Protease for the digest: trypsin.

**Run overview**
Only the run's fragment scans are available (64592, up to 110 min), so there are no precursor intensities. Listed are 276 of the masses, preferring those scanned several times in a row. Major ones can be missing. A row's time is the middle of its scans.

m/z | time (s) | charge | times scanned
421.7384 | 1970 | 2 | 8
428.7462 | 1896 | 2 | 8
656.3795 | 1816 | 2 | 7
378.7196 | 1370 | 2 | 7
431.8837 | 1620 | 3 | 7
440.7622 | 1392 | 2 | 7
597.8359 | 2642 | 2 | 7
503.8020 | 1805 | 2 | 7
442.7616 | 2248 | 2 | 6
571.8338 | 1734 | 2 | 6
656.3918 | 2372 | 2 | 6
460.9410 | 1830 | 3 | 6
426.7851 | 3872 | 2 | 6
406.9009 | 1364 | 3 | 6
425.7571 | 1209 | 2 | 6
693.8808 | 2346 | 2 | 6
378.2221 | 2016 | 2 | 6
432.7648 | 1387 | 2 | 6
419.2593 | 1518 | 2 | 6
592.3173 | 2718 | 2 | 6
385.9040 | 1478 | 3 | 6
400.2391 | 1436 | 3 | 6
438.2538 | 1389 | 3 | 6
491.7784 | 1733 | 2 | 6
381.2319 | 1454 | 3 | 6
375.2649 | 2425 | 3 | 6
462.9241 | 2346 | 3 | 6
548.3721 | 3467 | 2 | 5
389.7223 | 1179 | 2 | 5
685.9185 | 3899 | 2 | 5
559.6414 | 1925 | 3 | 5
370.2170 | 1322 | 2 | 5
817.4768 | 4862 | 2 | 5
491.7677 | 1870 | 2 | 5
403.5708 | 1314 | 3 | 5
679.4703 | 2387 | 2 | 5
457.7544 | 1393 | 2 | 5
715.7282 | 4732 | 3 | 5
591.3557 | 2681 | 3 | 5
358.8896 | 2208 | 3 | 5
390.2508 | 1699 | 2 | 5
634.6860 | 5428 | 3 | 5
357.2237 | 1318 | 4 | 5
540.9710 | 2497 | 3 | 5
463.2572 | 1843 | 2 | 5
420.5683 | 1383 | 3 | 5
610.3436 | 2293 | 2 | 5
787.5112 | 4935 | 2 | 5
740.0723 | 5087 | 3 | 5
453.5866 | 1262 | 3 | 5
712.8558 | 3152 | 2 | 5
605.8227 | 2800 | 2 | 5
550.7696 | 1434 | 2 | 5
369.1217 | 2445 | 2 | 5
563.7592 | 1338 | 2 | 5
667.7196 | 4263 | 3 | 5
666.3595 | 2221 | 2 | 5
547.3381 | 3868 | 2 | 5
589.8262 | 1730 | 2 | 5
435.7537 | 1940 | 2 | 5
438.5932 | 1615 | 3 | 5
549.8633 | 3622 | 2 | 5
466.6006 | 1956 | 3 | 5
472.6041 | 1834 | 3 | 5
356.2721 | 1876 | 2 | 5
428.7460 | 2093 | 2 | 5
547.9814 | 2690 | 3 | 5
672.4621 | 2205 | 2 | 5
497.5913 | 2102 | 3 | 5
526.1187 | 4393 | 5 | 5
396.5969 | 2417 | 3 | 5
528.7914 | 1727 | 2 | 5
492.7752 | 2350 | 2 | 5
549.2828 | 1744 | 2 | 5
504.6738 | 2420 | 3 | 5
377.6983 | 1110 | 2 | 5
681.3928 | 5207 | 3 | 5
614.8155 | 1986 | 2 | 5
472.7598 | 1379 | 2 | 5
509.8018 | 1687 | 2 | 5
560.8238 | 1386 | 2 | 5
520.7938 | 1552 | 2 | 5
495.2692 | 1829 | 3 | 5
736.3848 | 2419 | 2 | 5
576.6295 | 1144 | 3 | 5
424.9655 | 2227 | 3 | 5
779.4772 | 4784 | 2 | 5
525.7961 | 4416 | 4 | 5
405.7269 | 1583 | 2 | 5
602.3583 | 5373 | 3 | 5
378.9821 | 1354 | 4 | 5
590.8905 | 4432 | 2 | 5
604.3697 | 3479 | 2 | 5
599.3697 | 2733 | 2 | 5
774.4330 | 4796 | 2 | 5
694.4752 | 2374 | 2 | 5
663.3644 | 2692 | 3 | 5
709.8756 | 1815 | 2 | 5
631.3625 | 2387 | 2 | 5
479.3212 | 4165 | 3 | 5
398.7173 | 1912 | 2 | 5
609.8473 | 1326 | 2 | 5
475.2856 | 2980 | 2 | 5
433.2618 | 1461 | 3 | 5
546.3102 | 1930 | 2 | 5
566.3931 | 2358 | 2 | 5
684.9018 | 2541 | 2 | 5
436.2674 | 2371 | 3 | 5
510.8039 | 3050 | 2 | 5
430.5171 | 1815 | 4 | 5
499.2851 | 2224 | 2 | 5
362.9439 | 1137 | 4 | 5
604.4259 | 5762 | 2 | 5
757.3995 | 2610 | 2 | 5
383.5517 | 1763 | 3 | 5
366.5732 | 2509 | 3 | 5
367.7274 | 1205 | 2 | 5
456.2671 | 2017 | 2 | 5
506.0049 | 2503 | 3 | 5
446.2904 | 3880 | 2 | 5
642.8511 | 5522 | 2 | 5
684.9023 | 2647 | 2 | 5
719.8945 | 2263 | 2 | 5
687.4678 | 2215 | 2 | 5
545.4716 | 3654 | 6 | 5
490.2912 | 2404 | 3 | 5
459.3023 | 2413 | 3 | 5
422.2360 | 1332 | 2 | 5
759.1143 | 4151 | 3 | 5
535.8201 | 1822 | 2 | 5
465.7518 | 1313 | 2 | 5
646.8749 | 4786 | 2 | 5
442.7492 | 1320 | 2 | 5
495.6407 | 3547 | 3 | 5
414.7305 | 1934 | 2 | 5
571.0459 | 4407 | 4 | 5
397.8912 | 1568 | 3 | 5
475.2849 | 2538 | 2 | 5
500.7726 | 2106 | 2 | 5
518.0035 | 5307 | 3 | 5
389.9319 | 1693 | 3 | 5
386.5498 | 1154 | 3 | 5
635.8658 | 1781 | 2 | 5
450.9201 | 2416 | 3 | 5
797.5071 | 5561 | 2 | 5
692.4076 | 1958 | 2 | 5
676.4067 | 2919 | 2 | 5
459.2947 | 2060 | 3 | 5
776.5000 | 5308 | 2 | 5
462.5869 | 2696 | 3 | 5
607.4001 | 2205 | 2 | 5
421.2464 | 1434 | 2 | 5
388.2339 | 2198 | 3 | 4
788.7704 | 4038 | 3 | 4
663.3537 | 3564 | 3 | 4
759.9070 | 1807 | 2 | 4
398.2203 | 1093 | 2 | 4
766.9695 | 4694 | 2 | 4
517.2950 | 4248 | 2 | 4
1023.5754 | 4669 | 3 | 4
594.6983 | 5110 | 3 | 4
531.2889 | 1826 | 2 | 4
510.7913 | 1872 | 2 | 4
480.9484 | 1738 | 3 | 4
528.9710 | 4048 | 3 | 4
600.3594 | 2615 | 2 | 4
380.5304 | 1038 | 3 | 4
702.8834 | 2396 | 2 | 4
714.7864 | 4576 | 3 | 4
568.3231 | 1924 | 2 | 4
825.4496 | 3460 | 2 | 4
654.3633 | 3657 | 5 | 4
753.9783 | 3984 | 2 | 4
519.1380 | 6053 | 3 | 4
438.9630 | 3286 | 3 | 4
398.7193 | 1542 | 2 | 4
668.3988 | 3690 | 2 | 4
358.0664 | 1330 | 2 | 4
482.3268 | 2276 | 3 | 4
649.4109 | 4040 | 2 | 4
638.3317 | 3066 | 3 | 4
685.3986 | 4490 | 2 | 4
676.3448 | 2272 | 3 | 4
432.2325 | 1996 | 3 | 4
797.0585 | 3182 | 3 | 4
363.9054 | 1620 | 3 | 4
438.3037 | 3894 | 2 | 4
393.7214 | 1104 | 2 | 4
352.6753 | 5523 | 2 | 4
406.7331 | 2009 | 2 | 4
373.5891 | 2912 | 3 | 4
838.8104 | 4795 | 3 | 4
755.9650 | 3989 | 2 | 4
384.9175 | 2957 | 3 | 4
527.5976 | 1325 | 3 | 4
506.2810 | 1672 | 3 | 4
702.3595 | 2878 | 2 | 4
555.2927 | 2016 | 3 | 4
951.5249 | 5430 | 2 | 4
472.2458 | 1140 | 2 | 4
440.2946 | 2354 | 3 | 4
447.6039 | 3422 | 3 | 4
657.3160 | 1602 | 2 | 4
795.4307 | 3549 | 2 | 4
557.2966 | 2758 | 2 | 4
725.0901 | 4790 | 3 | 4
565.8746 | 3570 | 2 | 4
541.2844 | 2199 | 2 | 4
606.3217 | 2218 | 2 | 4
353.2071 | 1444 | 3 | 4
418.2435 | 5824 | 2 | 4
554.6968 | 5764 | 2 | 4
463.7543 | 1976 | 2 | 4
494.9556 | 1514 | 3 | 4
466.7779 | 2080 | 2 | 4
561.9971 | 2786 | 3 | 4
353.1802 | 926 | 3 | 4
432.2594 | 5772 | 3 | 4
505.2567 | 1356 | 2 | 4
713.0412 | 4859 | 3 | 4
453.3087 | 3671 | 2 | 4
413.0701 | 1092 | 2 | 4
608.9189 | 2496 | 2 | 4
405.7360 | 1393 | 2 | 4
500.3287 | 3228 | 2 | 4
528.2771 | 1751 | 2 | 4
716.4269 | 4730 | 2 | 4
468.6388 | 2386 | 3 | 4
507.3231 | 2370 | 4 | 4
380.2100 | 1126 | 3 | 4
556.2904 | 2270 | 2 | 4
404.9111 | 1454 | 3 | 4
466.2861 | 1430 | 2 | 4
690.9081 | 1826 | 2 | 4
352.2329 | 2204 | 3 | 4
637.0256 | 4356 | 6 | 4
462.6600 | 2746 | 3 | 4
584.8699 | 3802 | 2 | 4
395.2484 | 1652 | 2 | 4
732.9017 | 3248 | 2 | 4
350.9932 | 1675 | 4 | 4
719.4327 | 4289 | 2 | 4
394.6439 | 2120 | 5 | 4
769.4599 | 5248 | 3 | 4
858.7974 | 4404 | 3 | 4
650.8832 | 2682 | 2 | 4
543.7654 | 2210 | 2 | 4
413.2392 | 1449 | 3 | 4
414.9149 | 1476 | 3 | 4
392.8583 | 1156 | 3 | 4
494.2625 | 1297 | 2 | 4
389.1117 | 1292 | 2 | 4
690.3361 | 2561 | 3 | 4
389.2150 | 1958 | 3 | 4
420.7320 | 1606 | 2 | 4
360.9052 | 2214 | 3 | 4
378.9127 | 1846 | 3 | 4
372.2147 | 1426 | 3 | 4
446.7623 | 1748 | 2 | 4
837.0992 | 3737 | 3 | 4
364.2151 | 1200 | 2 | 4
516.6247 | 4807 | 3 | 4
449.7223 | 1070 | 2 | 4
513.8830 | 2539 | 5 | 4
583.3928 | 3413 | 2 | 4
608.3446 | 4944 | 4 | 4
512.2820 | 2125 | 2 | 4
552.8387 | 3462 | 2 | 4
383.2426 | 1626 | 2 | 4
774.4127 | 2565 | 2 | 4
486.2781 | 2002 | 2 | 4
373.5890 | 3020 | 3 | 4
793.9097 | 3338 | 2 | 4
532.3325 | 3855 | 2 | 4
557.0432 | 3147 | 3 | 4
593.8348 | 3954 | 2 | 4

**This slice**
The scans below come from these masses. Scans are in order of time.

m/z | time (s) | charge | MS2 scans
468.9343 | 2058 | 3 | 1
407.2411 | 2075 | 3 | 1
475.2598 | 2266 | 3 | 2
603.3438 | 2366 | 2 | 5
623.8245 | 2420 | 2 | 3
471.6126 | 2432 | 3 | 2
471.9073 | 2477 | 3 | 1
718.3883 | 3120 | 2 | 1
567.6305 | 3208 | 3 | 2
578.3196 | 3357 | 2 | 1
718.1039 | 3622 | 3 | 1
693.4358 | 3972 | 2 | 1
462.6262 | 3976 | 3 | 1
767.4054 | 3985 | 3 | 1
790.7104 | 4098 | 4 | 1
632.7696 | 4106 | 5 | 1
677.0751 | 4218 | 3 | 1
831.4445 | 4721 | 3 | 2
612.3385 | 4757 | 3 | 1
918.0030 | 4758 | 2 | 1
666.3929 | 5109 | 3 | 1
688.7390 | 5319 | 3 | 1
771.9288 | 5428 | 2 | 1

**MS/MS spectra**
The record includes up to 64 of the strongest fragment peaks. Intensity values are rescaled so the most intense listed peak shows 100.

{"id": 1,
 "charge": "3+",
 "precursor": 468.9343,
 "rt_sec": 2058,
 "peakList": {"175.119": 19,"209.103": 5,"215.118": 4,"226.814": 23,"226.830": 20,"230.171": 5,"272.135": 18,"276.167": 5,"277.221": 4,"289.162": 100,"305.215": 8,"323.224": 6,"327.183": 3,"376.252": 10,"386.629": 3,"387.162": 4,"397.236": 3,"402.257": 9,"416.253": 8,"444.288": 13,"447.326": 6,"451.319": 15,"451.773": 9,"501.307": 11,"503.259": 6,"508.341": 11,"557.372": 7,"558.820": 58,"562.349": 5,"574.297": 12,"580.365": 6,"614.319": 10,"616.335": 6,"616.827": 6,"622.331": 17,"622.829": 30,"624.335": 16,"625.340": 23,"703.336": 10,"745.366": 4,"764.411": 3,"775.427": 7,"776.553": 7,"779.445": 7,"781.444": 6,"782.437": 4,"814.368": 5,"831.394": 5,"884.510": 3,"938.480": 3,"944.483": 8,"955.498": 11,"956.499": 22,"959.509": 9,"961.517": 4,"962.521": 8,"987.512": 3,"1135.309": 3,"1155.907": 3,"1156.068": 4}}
Candidates:
* [+304.2071]-RIQEAVDNR | 0.99
Marked peaks:
175.12	y1
272.14	y2-NH3
289.16	y2
305.22	tag ion
387.16	y3-NH3
416.25	b4^2+
451.77	b5^2+
501.31	b6^2+
503.26	y4
557.37	b2-NH3
558.82	b7^2+
574.30	y5
703.34	y6
814.37	y7-NH3
831.39	y7
944.48	y8

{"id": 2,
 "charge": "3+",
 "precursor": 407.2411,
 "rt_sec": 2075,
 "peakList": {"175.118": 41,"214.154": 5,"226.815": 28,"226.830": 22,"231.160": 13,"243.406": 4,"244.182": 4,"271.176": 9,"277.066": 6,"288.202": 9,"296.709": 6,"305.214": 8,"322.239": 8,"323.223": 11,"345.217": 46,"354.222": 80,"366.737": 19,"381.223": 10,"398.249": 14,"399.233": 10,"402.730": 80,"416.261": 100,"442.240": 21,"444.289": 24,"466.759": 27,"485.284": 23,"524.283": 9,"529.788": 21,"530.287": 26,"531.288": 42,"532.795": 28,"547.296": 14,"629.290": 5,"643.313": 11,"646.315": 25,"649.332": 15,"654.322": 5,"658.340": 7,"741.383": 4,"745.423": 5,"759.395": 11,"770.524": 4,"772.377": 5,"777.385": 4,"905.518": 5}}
Candidates:
* [+304.2071]-RIDN[+0.9840]QLR | 0.99
Marked peaks:
175.12	y1
231.16	b1^2+
271.18	y2-NH3
288.20	y2
305.21	tag ion
345.22	b3^2+
398.25	y3-H2O
399.23	y3-NH3
402.73	b4^2+
416.26	y3
466.76	b5^2+
531.29	y4
629.29	y5-NH3
646.32	y5
741.38	y6-H2O
759.40	y6

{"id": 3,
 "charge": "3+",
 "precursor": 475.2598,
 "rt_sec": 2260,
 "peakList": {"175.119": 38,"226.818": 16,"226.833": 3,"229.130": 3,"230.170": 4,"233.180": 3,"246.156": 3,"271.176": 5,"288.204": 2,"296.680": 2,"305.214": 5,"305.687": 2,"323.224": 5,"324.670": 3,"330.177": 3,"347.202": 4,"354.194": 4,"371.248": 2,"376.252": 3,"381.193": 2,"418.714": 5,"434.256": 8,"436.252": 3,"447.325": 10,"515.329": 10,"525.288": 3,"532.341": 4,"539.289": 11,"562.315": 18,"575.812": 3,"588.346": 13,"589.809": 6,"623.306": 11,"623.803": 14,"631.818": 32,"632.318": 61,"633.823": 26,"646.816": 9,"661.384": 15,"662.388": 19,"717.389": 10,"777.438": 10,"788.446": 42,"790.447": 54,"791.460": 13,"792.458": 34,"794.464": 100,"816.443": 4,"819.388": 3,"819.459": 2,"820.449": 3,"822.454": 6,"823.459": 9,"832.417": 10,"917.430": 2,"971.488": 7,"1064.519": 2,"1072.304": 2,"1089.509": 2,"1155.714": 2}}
Candidates:
* [+304.2071]-MRDELQTAR | 0.99
Marked peaks:
175.12	y1
229.13	y2-NH3
246.16	y2
296.68	b2^2+
305.21	tag ion
330.18	y3-NH3
347.20	y3
354.19	b3^2+
418.71	b4^2+
436.25	b1
539.29	b6^2+
588.35	y5
589.81	b7^2+
717.39	y6
819.39	b4-NH3
832.42	y7
971.49	y8-NH3

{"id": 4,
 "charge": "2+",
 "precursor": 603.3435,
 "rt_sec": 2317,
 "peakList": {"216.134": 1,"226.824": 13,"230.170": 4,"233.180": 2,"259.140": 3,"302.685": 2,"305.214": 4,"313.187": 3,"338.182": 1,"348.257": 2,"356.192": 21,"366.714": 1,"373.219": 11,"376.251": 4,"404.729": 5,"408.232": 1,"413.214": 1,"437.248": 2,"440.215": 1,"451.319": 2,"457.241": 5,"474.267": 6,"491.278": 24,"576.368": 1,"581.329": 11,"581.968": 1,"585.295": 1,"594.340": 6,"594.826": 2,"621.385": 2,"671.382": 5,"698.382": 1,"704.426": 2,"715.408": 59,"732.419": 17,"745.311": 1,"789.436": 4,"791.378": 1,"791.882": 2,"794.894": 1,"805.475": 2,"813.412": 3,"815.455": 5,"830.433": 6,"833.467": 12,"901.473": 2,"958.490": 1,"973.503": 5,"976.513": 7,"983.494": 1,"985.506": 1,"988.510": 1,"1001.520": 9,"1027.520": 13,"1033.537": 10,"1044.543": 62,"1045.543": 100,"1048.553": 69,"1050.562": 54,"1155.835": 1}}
Candidates:
* [+304.2071]-ADLQTPTR | 0.95
Marked peaks:
259.14	y2-NH3
305.21	tag ion
348.26	a1
356.19	y3-NH3
373.22	y3
376.25	b1
457.24	y4-NH3
474.27	y4
491.28	b2
576.37	a3
585.30	y5-NH3
594.34	precursor-H2O^2+
594.83	precursor-NH3^2+
698.38	y6-NH3
704.43	a4
715.41	y6
732.42	b4
805.48	a5
813.41	y7-NH3
815.46	b5-H2O
830.43	y7
833.47	b5

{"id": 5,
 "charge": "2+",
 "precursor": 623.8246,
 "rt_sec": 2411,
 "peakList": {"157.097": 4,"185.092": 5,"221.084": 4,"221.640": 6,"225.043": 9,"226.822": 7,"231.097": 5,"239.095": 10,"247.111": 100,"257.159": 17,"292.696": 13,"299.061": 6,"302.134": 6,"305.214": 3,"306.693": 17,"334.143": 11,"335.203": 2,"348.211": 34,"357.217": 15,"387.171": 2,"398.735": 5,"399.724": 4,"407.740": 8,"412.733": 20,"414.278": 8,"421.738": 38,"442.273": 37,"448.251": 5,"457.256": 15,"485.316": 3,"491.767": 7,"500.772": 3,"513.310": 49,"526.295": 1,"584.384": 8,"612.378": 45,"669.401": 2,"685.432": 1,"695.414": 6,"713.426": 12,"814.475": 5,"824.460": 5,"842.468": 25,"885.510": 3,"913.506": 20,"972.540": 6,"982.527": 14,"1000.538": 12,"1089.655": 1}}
Candidates:
* [+304.2071]-HAVTEASPM | 0.99
Marked peaks:
157.10	SP-CO internal
185.09	SP internal
231.10	TE internal
247.11	y2
302.13	TEA internal
305.21	tag ion
334.14	y3
348.21	b4-H2O^2+
357.22	b4^2+
387.17	y4-H2O
412.73	b5-H2O^2+
414.28	a1
421.74	b5^2+
442.27	b1
448.25	b6-H2O^2+
457.26	b6^2+
485.32	a2
491.77	b7-H2O^2+
500.77	b7^2+
513.31	b2
584.38	a3
612.38	b3
685.43	a4
695.41	b4-H2O
713.43	b4
814.48	a5
824.46	b5-H2O
842.47	b5
885.51	a6
913.51	b6
972.54	a7
982.53	b7-H2O
1000.54	b7

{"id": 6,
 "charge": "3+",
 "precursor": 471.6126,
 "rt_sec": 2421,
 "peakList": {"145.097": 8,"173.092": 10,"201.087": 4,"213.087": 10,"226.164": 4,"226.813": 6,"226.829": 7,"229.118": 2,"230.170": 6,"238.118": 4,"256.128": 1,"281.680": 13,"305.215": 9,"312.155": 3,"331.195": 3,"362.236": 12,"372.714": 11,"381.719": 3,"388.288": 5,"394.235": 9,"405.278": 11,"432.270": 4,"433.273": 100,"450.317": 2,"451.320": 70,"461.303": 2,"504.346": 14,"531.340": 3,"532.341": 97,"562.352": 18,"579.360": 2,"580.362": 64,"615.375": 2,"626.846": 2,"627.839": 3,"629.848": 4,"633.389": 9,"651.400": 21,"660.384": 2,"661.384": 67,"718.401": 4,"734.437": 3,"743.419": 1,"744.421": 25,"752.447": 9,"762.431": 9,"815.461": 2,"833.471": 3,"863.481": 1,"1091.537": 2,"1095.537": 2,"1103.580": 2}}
Candidates:
* [+304.2071]-GAVETAEK[+304.2071] | 0.99
Marked peaks:
145.10	TA-CO internal
173.09	TA internal
201.09	AE internal
226.16	y1^2+
229.12	VE internal
281.68	y2-H2O^2+
305.22	tag ion
362.24	b1
405.28	a2
433.27	b2
451.32	y1
504.35	a3
532.34	b3
562.35	y2-H2O
580.36	y2
633.39	y3-H2O
651.40	y3
661.38	b4
734.44	y4-H2O
744.42	b5-H2O
752.45	y4
762.43	b5
815.46	b6-H2O
833.47	b6
863.48	y5-H2O

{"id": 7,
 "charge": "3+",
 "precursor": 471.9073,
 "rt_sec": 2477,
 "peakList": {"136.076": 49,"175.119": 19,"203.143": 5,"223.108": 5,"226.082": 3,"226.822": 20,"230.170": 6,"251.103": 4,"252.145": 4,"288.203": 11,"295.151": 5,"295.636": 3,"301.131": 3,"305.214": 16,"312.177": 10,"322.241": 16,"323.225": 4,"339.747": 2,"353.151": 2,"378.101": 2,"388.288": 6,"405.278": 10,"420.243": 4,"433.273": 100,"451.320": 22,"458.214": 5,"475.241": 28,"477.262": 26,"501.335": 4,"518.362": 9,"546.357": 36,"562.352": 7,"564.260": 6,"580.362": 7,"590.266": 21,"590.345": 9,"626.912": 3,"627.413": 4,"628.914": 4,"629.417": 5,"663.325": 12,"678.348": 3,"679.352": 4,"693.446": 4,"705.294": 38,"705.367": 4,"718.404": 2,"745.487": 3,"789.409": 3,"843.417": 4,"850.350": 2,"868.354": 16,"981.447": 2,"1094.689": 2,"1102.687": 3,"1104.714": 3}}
Candidates:
* [+304.2071]-QLYDDYHR | 0.99
Marked peaks:
136.08	imm(Y)
175.12	y1
295.15	y2-NH3
295.64	y4^2+
301.13	YH internal
305.21	tag ion
312.18	y2
353.15	y5^2+
405.28	a1
433.27	b1
458.21	y3-NH3
475.24	y3
518.36	a2
546.36	b2
590.27	y4
705.29	y5
850.35	y6-H2O
868.35	y6
981.45	y7

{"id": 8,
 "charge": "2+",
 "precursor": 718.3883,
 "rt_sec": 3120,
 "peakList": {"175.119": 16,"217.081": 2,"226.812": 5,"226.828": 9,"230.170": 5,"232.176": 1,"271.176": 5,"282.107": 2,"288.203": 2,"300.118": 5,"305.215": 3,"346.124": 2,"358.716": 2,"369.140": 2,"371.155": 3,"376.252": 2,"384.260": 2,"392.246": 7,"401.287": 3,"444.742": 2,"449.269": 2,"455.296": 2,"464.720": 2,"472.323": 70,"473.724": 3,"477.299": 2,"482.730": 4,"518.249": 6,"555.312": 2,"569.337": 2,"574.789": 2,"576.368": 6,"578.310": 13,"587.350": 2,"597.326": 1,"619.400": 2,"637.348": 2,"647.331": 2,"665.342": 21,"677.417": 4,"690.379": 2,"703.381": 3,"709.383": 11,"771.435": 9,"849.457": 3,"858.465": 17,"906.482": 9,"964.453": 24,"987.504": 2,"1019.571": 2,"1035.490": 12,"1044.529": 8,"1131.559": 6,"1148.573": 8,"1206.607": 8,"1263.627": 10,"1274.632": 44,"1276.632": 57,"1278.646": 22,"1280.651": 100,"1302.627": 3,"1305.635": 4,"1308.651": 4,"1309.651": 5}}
Candidates:
* [+304.2071]-SGESPSDALLR | 0.99
Marked peaks:
175.12	y1
217.08	ES internal
271.18	y2-NH3
282.11	PSD-H2O internal
288.20	y2
300.12	PSD internal
305.22	tag ion
371.16	GESP internal
384.26	y3-NH3
392.25	b1
401.29	y3
449.27	b2
455.30	y4-NH3
472.32	y4
569.34	y5-H2O
578.31	b3
587.35	y5
597.33	PSDALL internal
637.35	a4
647.33	b4-H2O
665.34	b4
709.38	precursor-H2O^2+
771.44	y7
858.47	y8
964.45	b7
987.50	y9
1035.49	b8
1044.53	y10
1148.57	b9

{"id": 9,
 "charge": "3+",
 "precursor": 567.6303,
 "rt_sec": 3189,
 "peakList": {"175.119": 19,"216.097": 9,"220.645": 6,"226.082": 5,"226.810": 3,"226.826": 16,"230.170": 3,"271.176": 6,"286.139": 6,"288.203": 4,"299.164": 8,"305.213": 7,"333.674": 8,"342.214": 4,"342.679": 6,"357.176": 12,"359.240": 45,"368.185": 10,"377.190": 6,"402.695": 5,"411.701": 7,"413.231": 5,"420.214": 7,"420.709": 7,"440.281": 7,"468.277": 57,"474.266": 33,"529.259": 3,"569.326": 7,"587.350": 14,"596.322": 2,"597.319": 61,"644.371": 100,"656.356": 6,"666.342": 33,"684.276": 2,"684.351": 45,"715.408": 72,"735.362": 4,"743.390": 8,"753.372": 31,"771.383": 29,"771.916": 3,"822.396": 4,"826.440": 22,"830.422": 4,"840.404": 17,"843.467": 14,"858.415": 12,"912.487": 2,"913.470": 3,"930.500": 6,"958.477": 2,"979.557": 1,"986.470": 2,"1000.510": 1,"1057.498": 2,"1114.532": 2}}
Candidates:
* [+304.2071]-YESSSQAGLDAIR | 0.99
Marked peaks:
175.12	y1
216.10	SQ internal
271.18	y2-NH3
286.14	GLD internal
288.20	y2
305.21	tag ion
342.21	y3-NH3
357.18	AGLD internal
359.24	y3
413.23	y8-H2O^2+
440.28	a1
468.28	b1
474.27	y4
569.33	a2
587.35	y5
597.32	b2
644.37	y6
656.36	a3
666.34	b3-H2O
684.35	b3
715.41	y7
743.39	a4
753.37	b4-H2O
771.38	b4
826.44	y8-NH3
830.42	a5
840.40	b5-H2O
843.47	y8
858.42	b5
912.49	y9-H2O
913.47	y9-NH3
930.50	y9
958.48	a6
986.47	b6
1000.51	y10-NH3
1114.53	b8

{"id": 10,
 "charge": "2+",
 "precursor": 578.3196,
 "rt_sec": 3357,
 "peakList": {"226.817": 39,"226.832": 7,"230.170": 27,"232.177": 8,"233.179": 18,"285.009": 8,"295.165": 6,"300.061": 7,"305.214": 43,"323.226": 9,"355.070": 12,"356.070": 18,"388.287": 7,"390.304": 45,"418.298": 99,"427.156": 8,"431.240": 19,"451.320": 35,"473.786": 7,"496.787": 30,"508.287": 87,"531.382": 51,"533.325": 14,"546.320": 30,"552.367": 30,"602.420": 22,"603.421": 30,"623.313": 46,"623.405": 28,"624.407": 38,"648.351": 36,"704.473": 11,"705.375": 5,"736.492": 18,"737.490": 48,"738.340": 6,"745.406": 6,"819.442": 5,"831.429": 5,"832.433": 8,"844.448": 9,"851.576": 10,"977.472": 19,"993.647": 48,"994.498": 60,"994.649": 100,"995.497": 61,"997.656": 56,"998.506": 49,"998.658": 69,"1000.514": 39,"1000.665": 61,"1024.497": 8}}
Candidates: no confident match

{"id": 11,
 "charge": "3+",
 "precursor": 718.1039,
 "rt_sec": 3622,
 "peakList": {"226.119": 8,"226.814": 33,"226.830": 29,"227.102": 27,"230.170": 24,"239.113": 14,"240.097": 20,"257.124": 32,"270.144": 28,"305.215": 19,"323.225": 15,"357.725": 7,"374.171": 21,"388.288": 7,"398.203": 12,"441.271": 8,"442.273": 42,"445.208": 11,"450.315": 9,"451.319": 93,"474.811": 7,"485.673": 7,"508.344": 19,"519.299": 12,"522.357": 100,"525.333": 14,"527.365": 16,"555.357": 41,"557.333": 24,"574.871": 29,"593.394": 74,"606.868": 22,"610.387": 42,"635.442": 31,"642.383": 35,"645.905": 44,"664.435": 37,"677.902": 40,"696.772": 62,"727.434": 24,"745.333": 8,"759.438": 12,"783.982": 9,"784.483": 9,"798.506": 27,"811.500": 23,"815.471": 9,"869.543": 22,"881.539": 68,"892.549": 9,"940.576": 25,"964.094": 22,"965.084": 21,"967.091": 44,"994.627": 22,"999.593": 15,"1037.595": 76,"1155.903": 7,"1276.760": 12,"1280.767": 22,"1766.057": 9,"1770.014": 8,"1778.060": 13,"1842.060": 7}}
Candidates:
* [+304.2071]-M[+15.9949]K[+304.2071]QTVAAYIAK[+304.2071] | 0.99
Marked peaks:
305.22	tag ion
451.32	y1
522.36	y2
557.33	b4^2+
606.87	b5^2+
635.44	y3
642.38	b6^2+
677.90	b7^2+
696.77	precursor-CH4SO^3+
759.44	b8^2+
798.51	y4
869.54	y5
940.58	y6

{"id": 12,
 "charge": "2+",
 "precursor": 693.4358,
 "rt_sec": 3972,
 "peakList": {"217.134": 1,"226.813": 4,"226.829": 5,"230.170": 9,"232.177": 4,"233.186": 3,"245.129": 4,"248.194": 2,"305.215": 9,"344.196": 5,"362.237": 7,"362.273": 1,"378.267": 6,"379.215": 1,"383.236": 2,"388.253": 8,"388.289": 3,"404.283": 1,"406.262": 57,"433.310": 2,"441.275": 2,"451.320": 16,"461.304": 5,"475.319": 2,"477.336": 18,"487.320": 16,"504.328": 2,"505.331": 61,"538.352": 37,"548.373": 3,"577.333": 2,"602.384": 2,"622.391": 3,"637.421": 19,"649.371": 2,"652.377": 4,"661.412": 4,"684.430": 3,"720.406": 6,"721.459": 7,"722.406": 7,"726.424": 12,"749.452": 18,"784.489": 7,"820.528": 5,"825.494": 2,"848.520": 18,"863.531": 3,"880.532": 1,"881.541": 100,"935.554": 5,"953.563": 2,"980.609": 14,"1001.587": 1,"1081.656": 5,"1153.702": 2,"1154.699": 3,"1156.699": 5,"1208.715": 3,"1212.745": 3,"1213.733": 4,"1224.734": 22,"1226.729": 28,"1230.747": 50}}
Candidates:
* [+304.2071]-TVPFVSK[+304.2071] | 0.99
Marked peaks:
217.13	PF-CO internal
245.13	PF internal
305.22	tag ion
344.20	VPF internal
378.27	a1
406.26	b1
433.31	y1-H2O
441.28	y5^2+
451.32	y1
477.34	a2
487.32	b2-H2O
505.33	b2
538.35	y2
602.38	b3
637.42	y3
684.43	precursor-H2O^2+
721.46	a4
749.45	b4
784.49	y4
820.53	a5
848.52	b5
863.53	y5-H2O
881.54	y5
935.55	b6
980.61	y6

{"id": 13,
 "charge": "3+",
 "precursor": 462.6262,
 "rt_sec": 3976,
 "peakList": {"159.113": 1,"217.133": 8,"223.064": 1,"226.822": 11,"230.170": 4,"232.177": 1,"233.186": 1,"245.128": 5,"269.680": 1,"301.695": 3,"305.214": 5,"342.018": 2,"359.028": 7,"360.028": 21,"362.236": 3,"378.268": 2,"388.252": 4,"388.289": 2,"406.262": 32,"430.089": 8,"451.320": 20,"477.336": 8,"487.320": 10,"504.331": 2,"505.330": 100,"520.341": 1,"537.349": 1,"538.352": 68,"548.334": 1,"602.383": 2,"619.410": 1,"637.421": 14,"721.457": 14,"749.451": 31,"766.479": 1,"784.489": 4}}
The same neutral mass as scan 12, in a different charge state and at about the same time. The peaks in common include scan 12's b1, b2, b3, b4, y1, y2, y3 and y4.
Candidates:
* [+304.2071]-TVPFVSK[+304.2071] | 0.99
Marked peaks:
217.13	PF-CO internal
245.13	PF internal
269.68	y2^2+
305.21	tag ion
378.27	a1
406.26	b1
451.32	y1
477.34	a2
487.32	b2-H2O
505.33	b2
520.34	y2-H2O
538.35	y2
602.38	b3
619.41	y3-H2O
637.42	y3
721.46	a4
749.45	b4
766.48	y4-H2O
784.49	y4

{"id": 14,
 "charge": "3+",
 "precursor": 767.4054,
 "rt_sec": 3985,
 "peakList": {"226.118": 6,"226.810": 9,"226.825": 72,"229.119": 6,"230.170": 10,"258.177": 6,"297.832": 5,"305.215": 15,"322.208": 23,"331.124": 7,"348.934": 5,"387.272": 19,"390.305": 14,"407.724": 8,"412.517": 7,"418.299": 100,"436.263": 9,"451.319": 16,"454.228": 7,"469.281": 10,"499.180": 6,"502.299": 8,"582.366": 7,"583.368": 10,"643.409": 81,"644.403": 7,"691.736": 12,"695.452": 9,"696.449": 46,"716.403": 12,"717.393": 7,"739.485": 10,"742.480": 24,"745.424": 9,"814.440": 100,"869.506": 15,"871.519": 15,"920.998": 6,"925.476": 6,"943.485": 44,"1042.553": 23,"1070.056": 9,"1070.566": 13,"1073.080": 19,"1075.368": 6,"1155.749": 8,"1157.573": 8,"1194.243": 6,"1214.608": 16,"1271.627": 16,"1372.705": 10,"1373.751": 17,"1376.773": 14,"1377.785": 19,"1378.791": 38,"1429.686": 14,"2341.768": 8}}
Candidates:
* [+304.2071]-LPQVEGTGGDVQ[+0.9840]PSQDLVR | 0.99
Marked peaks:
226.12	PQ internal
229.12	VE internal
305.22	tag ion
331.12	SQD internal
387.27	y3
390.31	a1
407.72	y7^2+
418.30	b1
454.23	PQVE internal
502.30	y4
643.41	b3
717.39	y6
742.48	b4
814.44	y7
871.52	b5
925.48	y8-H2O
943.49	y8
1042.55	y9
1157.57	y10
1214.61	y11
1271.63	y12
1429.69	y14

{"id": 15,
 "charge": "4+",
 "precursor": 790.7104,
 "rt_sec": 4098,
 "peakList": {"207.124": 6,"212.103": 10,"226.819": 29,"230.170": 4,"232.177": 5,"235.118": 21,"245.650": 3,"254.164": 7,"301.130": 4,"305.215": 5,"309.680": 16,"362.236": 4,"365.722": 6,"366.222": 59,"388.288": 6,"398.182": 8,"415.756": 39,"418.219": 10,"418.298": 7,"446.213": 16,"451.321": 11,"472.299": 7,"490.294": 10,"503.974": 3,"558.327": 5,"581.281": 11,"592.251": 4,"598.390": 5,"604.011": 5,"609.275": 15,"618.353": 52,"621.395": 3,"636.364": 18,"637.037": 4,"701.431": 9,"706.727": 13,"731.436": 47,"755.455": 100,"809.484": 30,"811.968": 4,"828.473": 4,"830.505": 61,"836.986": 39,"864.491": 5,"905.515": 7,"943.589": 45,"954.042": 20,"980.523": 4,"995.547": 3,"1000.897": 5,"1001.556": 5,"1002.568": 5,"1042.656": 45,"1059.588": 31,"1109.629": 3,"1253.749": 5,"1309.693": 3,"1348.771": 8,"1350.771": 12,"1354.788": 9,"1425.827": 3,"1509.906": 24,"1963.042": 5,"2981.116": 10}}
Candidates:
* [+304.2071]-GQQLVLVPNPHYPGNK[+304.2071]PNFK[+304.2071] | 0.99
Marked peaks:
207.12	PH-CO internal
212.10	PN internal
235.12	PH internal
301.13	HY internal
305.22	tag ion
362.24	b1
398.18	PHY internal
446.21	PNPH internal
451.32	y1
490.29	b2
503.97	y8^3+
558.33	y9^3+
598.39	y2
604.01	y10^3+
609.28	PNPHY internal
618.35	b3
621.40	y5^2+
636.36	y11^3+
701.43	PGNK[+304.2071] internal
706.73	y13^3+
731.44	b4
755.46	y8^2+
809.48	y4
828.47	y9-NH3^2+
830.51	b5
836.99	y9^2+
905.52	y10^2+
943.59	b6
954.04	y11^2+
1042.66	b7
1059.59	y13^2+
1253.75	b9
1509.91	y8

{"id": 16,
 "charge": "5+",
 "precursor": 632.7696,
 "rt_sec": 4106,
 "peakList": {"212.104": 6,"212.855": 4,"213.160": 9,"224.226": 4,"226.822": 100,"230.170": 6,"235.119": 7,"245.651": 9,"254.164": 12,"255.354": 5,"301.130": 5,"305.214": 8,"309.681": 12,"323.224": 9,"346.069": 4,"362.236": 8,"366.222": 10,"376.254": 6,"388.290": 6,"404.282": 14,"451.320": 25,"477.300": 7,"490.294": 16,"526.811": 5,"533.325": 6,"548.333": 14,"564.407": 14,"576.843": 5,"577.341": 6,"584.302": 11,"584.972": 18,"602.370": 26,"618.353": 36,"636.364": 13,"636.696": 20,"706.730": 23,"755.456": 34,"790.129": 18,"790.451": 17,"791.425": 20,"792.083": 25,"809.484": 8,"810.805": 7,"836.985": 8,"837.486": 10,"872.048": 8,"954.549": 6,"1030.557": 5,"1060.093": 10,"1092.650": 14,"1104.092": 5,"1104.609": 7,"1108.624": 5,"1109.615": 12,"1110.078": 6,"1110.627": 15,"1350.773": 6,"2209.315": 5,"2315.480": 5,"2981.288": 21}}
The same neutral mass as scan 15, at another charge and at about the same time. Recurring here: scan 15's b2, b3, y1, y4, y8^2+, y9^2+, y11^3+ and y13^3+.
Candidates:
* [+304.2071]-GQQLVLVPNPHYPGNK[+304.2071]PNFK[+304.2071] | 0.90
Marked peaks:
305.21	tag ion
362.24	b1
451.32	y1
490.29	b2
618.35	b3
636.36	y11^3+
636.70	y11^3+ isotope
706.73	y13^3+
755.46	y8^2+
809.48	y4
836.99	y9^2+
837.49	y9^2+ isotope

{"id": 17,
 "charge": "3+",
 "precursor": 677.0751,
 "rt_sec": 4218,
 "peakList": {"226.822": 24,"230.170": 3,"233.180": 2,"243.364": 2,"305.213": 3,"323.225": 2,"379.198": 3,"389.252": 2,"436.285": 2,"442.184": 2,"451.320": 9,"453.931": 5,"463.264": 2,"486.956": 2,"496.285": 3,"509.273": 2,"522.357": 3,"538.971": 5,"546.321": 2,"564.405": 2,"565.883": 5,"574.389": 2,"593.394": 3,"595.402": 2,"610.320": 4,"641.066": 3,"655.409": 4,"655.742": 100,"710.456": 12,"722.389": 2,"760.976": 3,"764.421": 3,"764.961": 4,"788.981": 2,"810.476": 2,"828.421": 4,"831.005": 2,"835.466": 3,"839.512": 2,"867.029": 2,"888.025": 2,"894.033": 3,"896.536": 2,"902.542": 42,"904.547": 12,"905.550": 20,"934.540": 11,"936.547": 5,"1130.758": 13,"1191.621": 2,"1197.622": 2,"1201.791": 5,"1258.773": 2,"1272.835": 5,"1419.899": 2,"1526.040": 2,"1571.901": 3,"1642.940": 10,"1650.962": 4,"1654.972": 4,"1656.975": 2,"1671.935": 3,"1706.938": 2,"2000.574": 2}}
Candidates:
* [+304.2071]-GM[+15.9949]TFAAPIK[+304.2071]VTLR | 0.90
Marked peaks:
305.21	tag ion
389.25	y3
509.27	b2
546.32	b3-CH4SO
565.88	y7^2+
610.32	b3
655.74	precursor-CH4SO^3+
710.46	y10^2+
760.98	y11^2+
828.42	b5
835.47	b6-CH4SO
1130.76	y7
1201.79	y8
1272.84	y9
1419.90	y10
1650.96	y12-NH3

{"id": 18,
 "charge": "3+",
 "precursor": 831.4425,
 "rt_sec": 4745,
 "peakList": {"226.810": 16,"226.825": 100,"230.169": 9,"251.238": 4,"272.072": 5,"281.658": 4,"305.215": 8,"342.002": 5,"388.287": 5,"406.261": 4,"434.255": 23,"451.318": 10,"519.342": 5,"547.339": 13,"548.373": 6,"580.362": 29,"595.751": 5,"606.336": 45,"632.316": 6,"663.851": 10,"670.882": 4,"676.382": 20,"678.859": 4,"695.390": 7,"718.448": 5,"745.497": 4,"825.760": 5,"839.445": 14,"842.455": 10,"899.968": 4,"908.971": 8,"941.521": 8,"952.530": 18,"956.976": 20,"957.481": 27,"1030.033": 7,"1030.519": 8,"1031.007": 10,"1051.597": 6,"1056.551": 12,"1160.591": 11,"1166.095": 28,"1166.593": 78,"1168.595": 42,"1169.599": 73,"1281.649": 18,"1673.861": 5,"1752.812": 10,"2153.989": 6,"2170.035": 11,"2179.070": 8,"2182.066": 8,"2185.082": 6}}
Candidates:
* [+304.2071]-EIEYLVDDNRVFDEK[+304.2071] | 0.99
Marked peaks:
305.22	tag ion
406.26	a1
434.26	b1
451.32	y1
519.34	a2
547.34	b2
580.36	y2
606.34	y7^2+
663.85	y8^2+
676.38	b3
695.39	y3
825.76	precursor-NH3^3+
839.45	b4
842.46	y4
899.97	y12-H2O^2+
908.97	y12^2+
941.52	y5
952.53	b5
956.98	b13^2+
957.48	b13^2+ isotope
1030.03	y14^2+
1051.60	b6
1281.65	b8

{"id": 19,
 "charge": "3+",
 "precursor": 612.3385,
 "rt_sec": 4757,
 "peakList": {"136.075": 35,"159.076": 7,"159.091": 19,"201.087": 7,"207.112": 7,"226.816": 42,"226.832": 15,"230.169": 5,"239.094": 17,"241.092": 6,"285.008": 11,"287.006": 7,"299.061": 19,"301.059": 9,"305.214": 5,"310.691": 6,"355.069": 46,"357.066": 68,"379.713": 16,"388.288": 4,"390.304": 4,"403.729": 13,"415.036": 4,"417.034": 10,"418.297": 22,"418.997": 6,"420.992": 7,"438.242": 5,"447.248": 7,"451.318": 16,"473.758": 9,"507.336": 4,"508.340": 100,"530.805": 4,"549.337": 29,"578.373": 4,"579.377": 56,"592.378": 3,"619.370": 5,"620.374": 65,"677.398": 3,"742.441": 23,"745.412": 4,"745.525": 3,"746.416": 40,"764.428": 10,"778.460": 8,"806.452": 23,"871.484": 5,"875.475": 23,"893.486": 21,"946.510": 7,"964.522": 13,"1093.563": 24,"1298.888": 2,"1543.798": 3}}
Candidates:
* [+304.2071]-IMAWSAEYAGK[+304.2071] | 0.99
Marked peaks:
136.08	imm(Y)
159.08	SA internal
159.09	imm(W)
201.09	AE internal
305.21	tag ion
390.30	a1
418.30	b1
451.32	y1
508.34	y2
549.34	b2
579.38	y3
592.38	a3
620.37	b3
742.44	y4
778.46	a4
806.45	b4
871.48	y5
875.48	b5-H2O
893.49	b5
946.51	b6-H2O
964.52	b6
1093.56	b7

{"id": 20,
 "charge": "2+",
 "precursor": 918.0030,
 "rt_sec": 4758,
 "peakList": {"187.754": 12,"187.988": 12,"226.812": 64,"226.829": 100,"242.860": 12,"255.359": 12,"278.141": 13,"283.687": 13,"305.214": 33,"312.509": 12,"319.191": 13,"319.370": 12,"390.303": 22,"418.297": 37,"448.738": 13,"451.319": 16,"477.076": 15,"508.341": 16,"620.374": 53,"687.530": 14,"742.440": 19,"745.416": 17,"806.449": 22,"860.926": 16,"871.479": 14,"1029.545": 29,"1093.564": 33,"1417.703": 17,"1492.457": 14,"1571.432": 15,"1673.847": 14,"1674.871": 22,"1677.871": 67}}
The same neutral mass as scan 19, in a different charge state and at about the same time. Shared peaks include scan 19's b1, b3, b4, b7, y1, y2, y4 and y5.
Candidates:
* [+304.2071]-IMAWSAEYAGK[+304.2071] | 0.99
Marked peaks:
305.21	tag ion
390.30	a1
418.30	b1
451.32	y1
508.34	y2
620.37	b3
742.44	y4
806.45	b4
871.48	y5
1029.55	y7
1093.56	b7
1417.70	y10

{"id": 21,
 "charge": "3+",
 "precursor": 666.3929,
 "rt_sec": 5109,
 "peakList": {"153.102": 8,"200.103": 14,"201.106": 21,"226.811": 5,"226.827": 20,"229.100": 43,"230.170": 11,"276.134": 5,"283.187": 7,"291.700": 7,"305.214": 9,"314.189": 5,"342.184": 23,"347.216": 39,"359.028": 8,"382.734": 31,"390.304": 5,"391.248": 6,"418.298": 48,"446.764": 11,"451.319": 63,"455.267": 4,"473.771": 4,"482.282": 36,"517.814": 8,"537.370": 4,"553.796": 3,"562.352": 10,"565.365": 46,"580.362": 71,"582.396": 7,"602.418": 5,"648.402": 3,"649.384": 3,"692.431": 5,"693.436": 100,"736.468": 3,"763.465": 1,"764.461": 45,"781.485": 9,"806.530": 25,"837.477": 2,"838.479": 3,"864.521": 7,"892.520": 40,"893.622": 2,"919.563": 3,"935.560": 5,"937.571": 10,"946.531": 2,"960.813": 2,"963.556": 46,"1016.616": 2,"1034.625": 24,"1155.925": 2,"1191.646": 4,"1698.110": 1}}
Candidates:
* [+304.2071]-LFQAQAPMILEK[+304.2071] | 0.99
Marked peaks:
200.10	QA internal
201.11	PM-CO internal
229.10	PM internal
276.13	FQ internal
305.21	tag ion
342.18	PMI internal
390.30	a1
418.30	b1
451.32	y1
455.27	PMIL internal
517.81	y6^2+
537.37	a2
562.35	y2-H2O
565.37	b2
580.36	y2
736.47	a4
764.46	b4
806.53	y4
864.52	a5
892.52	b5
919.56	y5-H2O
935.56	a6
937.57	y5
946.53	b6-NH3
963.56	b6
1016.62	y6-H2O
1034.63	y6
1191.65	b8

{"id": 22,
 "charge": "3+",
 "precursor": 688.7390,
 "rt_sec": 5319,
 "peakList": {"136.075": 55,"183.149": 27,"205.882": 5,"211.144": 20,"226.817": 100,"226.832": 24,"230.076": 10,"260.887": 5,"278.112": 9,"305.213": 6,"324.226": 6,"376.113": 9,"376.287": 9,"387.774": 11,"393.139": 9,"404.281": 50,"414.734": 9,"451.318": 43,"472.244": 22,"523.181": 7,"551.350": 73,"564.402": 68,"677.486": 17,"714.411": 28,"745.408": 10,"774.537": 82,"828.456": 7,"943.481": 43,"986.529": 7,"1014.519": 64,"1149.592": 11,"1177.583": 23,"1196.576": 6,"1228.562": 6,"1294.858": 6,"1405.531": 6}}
Candidates:
* [+304.2071]-VFYNDAYIPILK[+304.2071] | 0.99
Marked peaks:
136.08	imm(Y)
183.15	IP-CO internal
211.14	IP internal
230.08	ND internal
278.11	YN internal
305.21	tag ion
324.23	IPI internal
376.29	a1
387.77	y4^2+
393.14	YND internal
404.28	b1
451.32	y1
551.35	b2
564.40	y2
677.49	y3
714.41	b3
774.54	y4
828.46	b4
943.48	b5
986.53	a6
1014.52	b6
1149.59	a7
1177.58	b7

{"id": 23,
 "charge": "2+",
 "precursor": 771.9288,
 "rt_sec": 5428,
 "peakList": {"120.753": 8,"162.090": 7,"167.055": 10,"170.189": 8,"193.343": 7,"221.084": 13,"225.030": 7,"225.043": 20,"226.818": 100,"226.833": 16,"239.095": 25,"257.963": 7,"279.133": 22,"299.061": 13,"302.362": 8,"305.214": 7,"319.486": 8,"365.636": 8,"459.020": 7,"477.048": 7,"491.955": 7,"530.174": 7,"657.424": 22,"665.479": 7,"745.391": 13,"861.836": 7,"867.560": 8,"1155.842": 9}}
Candidates: no peptide assigned

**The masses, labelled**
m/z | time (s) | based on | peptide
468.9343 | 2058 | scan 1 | [+304.2071]-RIQEAVDNR
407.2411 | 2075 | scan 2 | [+304.2071]-RIDN[+0.9840]QLR
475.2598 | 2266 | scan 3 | [+304.2071]-MRDELQTAR
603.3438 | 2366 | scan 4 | [+304.2071]-ADLQTPTR
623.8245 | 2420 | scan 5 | [+304.2071]-HAVTEASPM
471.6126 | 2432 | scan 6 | [+304.2071]-GAVETAEK[+304.2071]
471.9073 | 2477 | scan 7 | [+304.2071]-QLYDDYHR
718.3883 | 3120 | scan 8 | [+304.2071]-SGESPSDALLR
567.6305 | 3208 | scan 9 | [+304.2071]-YESSSQAGLDAIR
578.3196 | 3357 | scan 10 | unknown
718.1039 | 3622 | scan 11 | [+304.2071]-M[+15.9949]K[+304.2071]QTVAAYIAK[+304.2071]
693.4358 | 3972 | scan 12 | [+304.2071]-TVPFVSK[+304.2071]
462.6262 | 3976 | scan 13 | [+304.2071]-TVPFVSK[+304.2071]
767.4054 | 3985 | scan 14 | [+304.2071]-LPQVEGTGGDVQ[+0.9840]PSQDLVR
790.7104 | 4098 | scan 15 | [+304.2071]-GQQLVLVPNPHYPGNK[+304.2071]PNFK[+304.2071]
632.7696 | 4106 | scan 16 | [+304.2071]-GQQLVLVPNPHYPGNK[+304.2071]PNFK[+304.2071]
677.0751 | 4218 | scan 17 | [+304.2071]-GM[+15.9949]TFAAPIK[+304.2071]VTLR
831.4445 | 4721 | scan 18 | [+304.2071]-EIEYLVDDNRVFDEK[+304.2071]
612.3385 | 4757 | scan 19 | [+304.2071]-IMAWSAEYAGK[+304.2071]
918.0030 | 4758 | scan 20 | [+304.2071]-IMAWSAEYAGK[+304.2071]
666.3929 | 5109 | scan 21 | [+304.2071]-LFQAQAPMILEK[+304.2071]
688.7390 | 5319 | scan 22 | [+304.2071]-VFYNDAYIPILK[+304.2071]
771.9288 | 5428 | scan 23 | unknown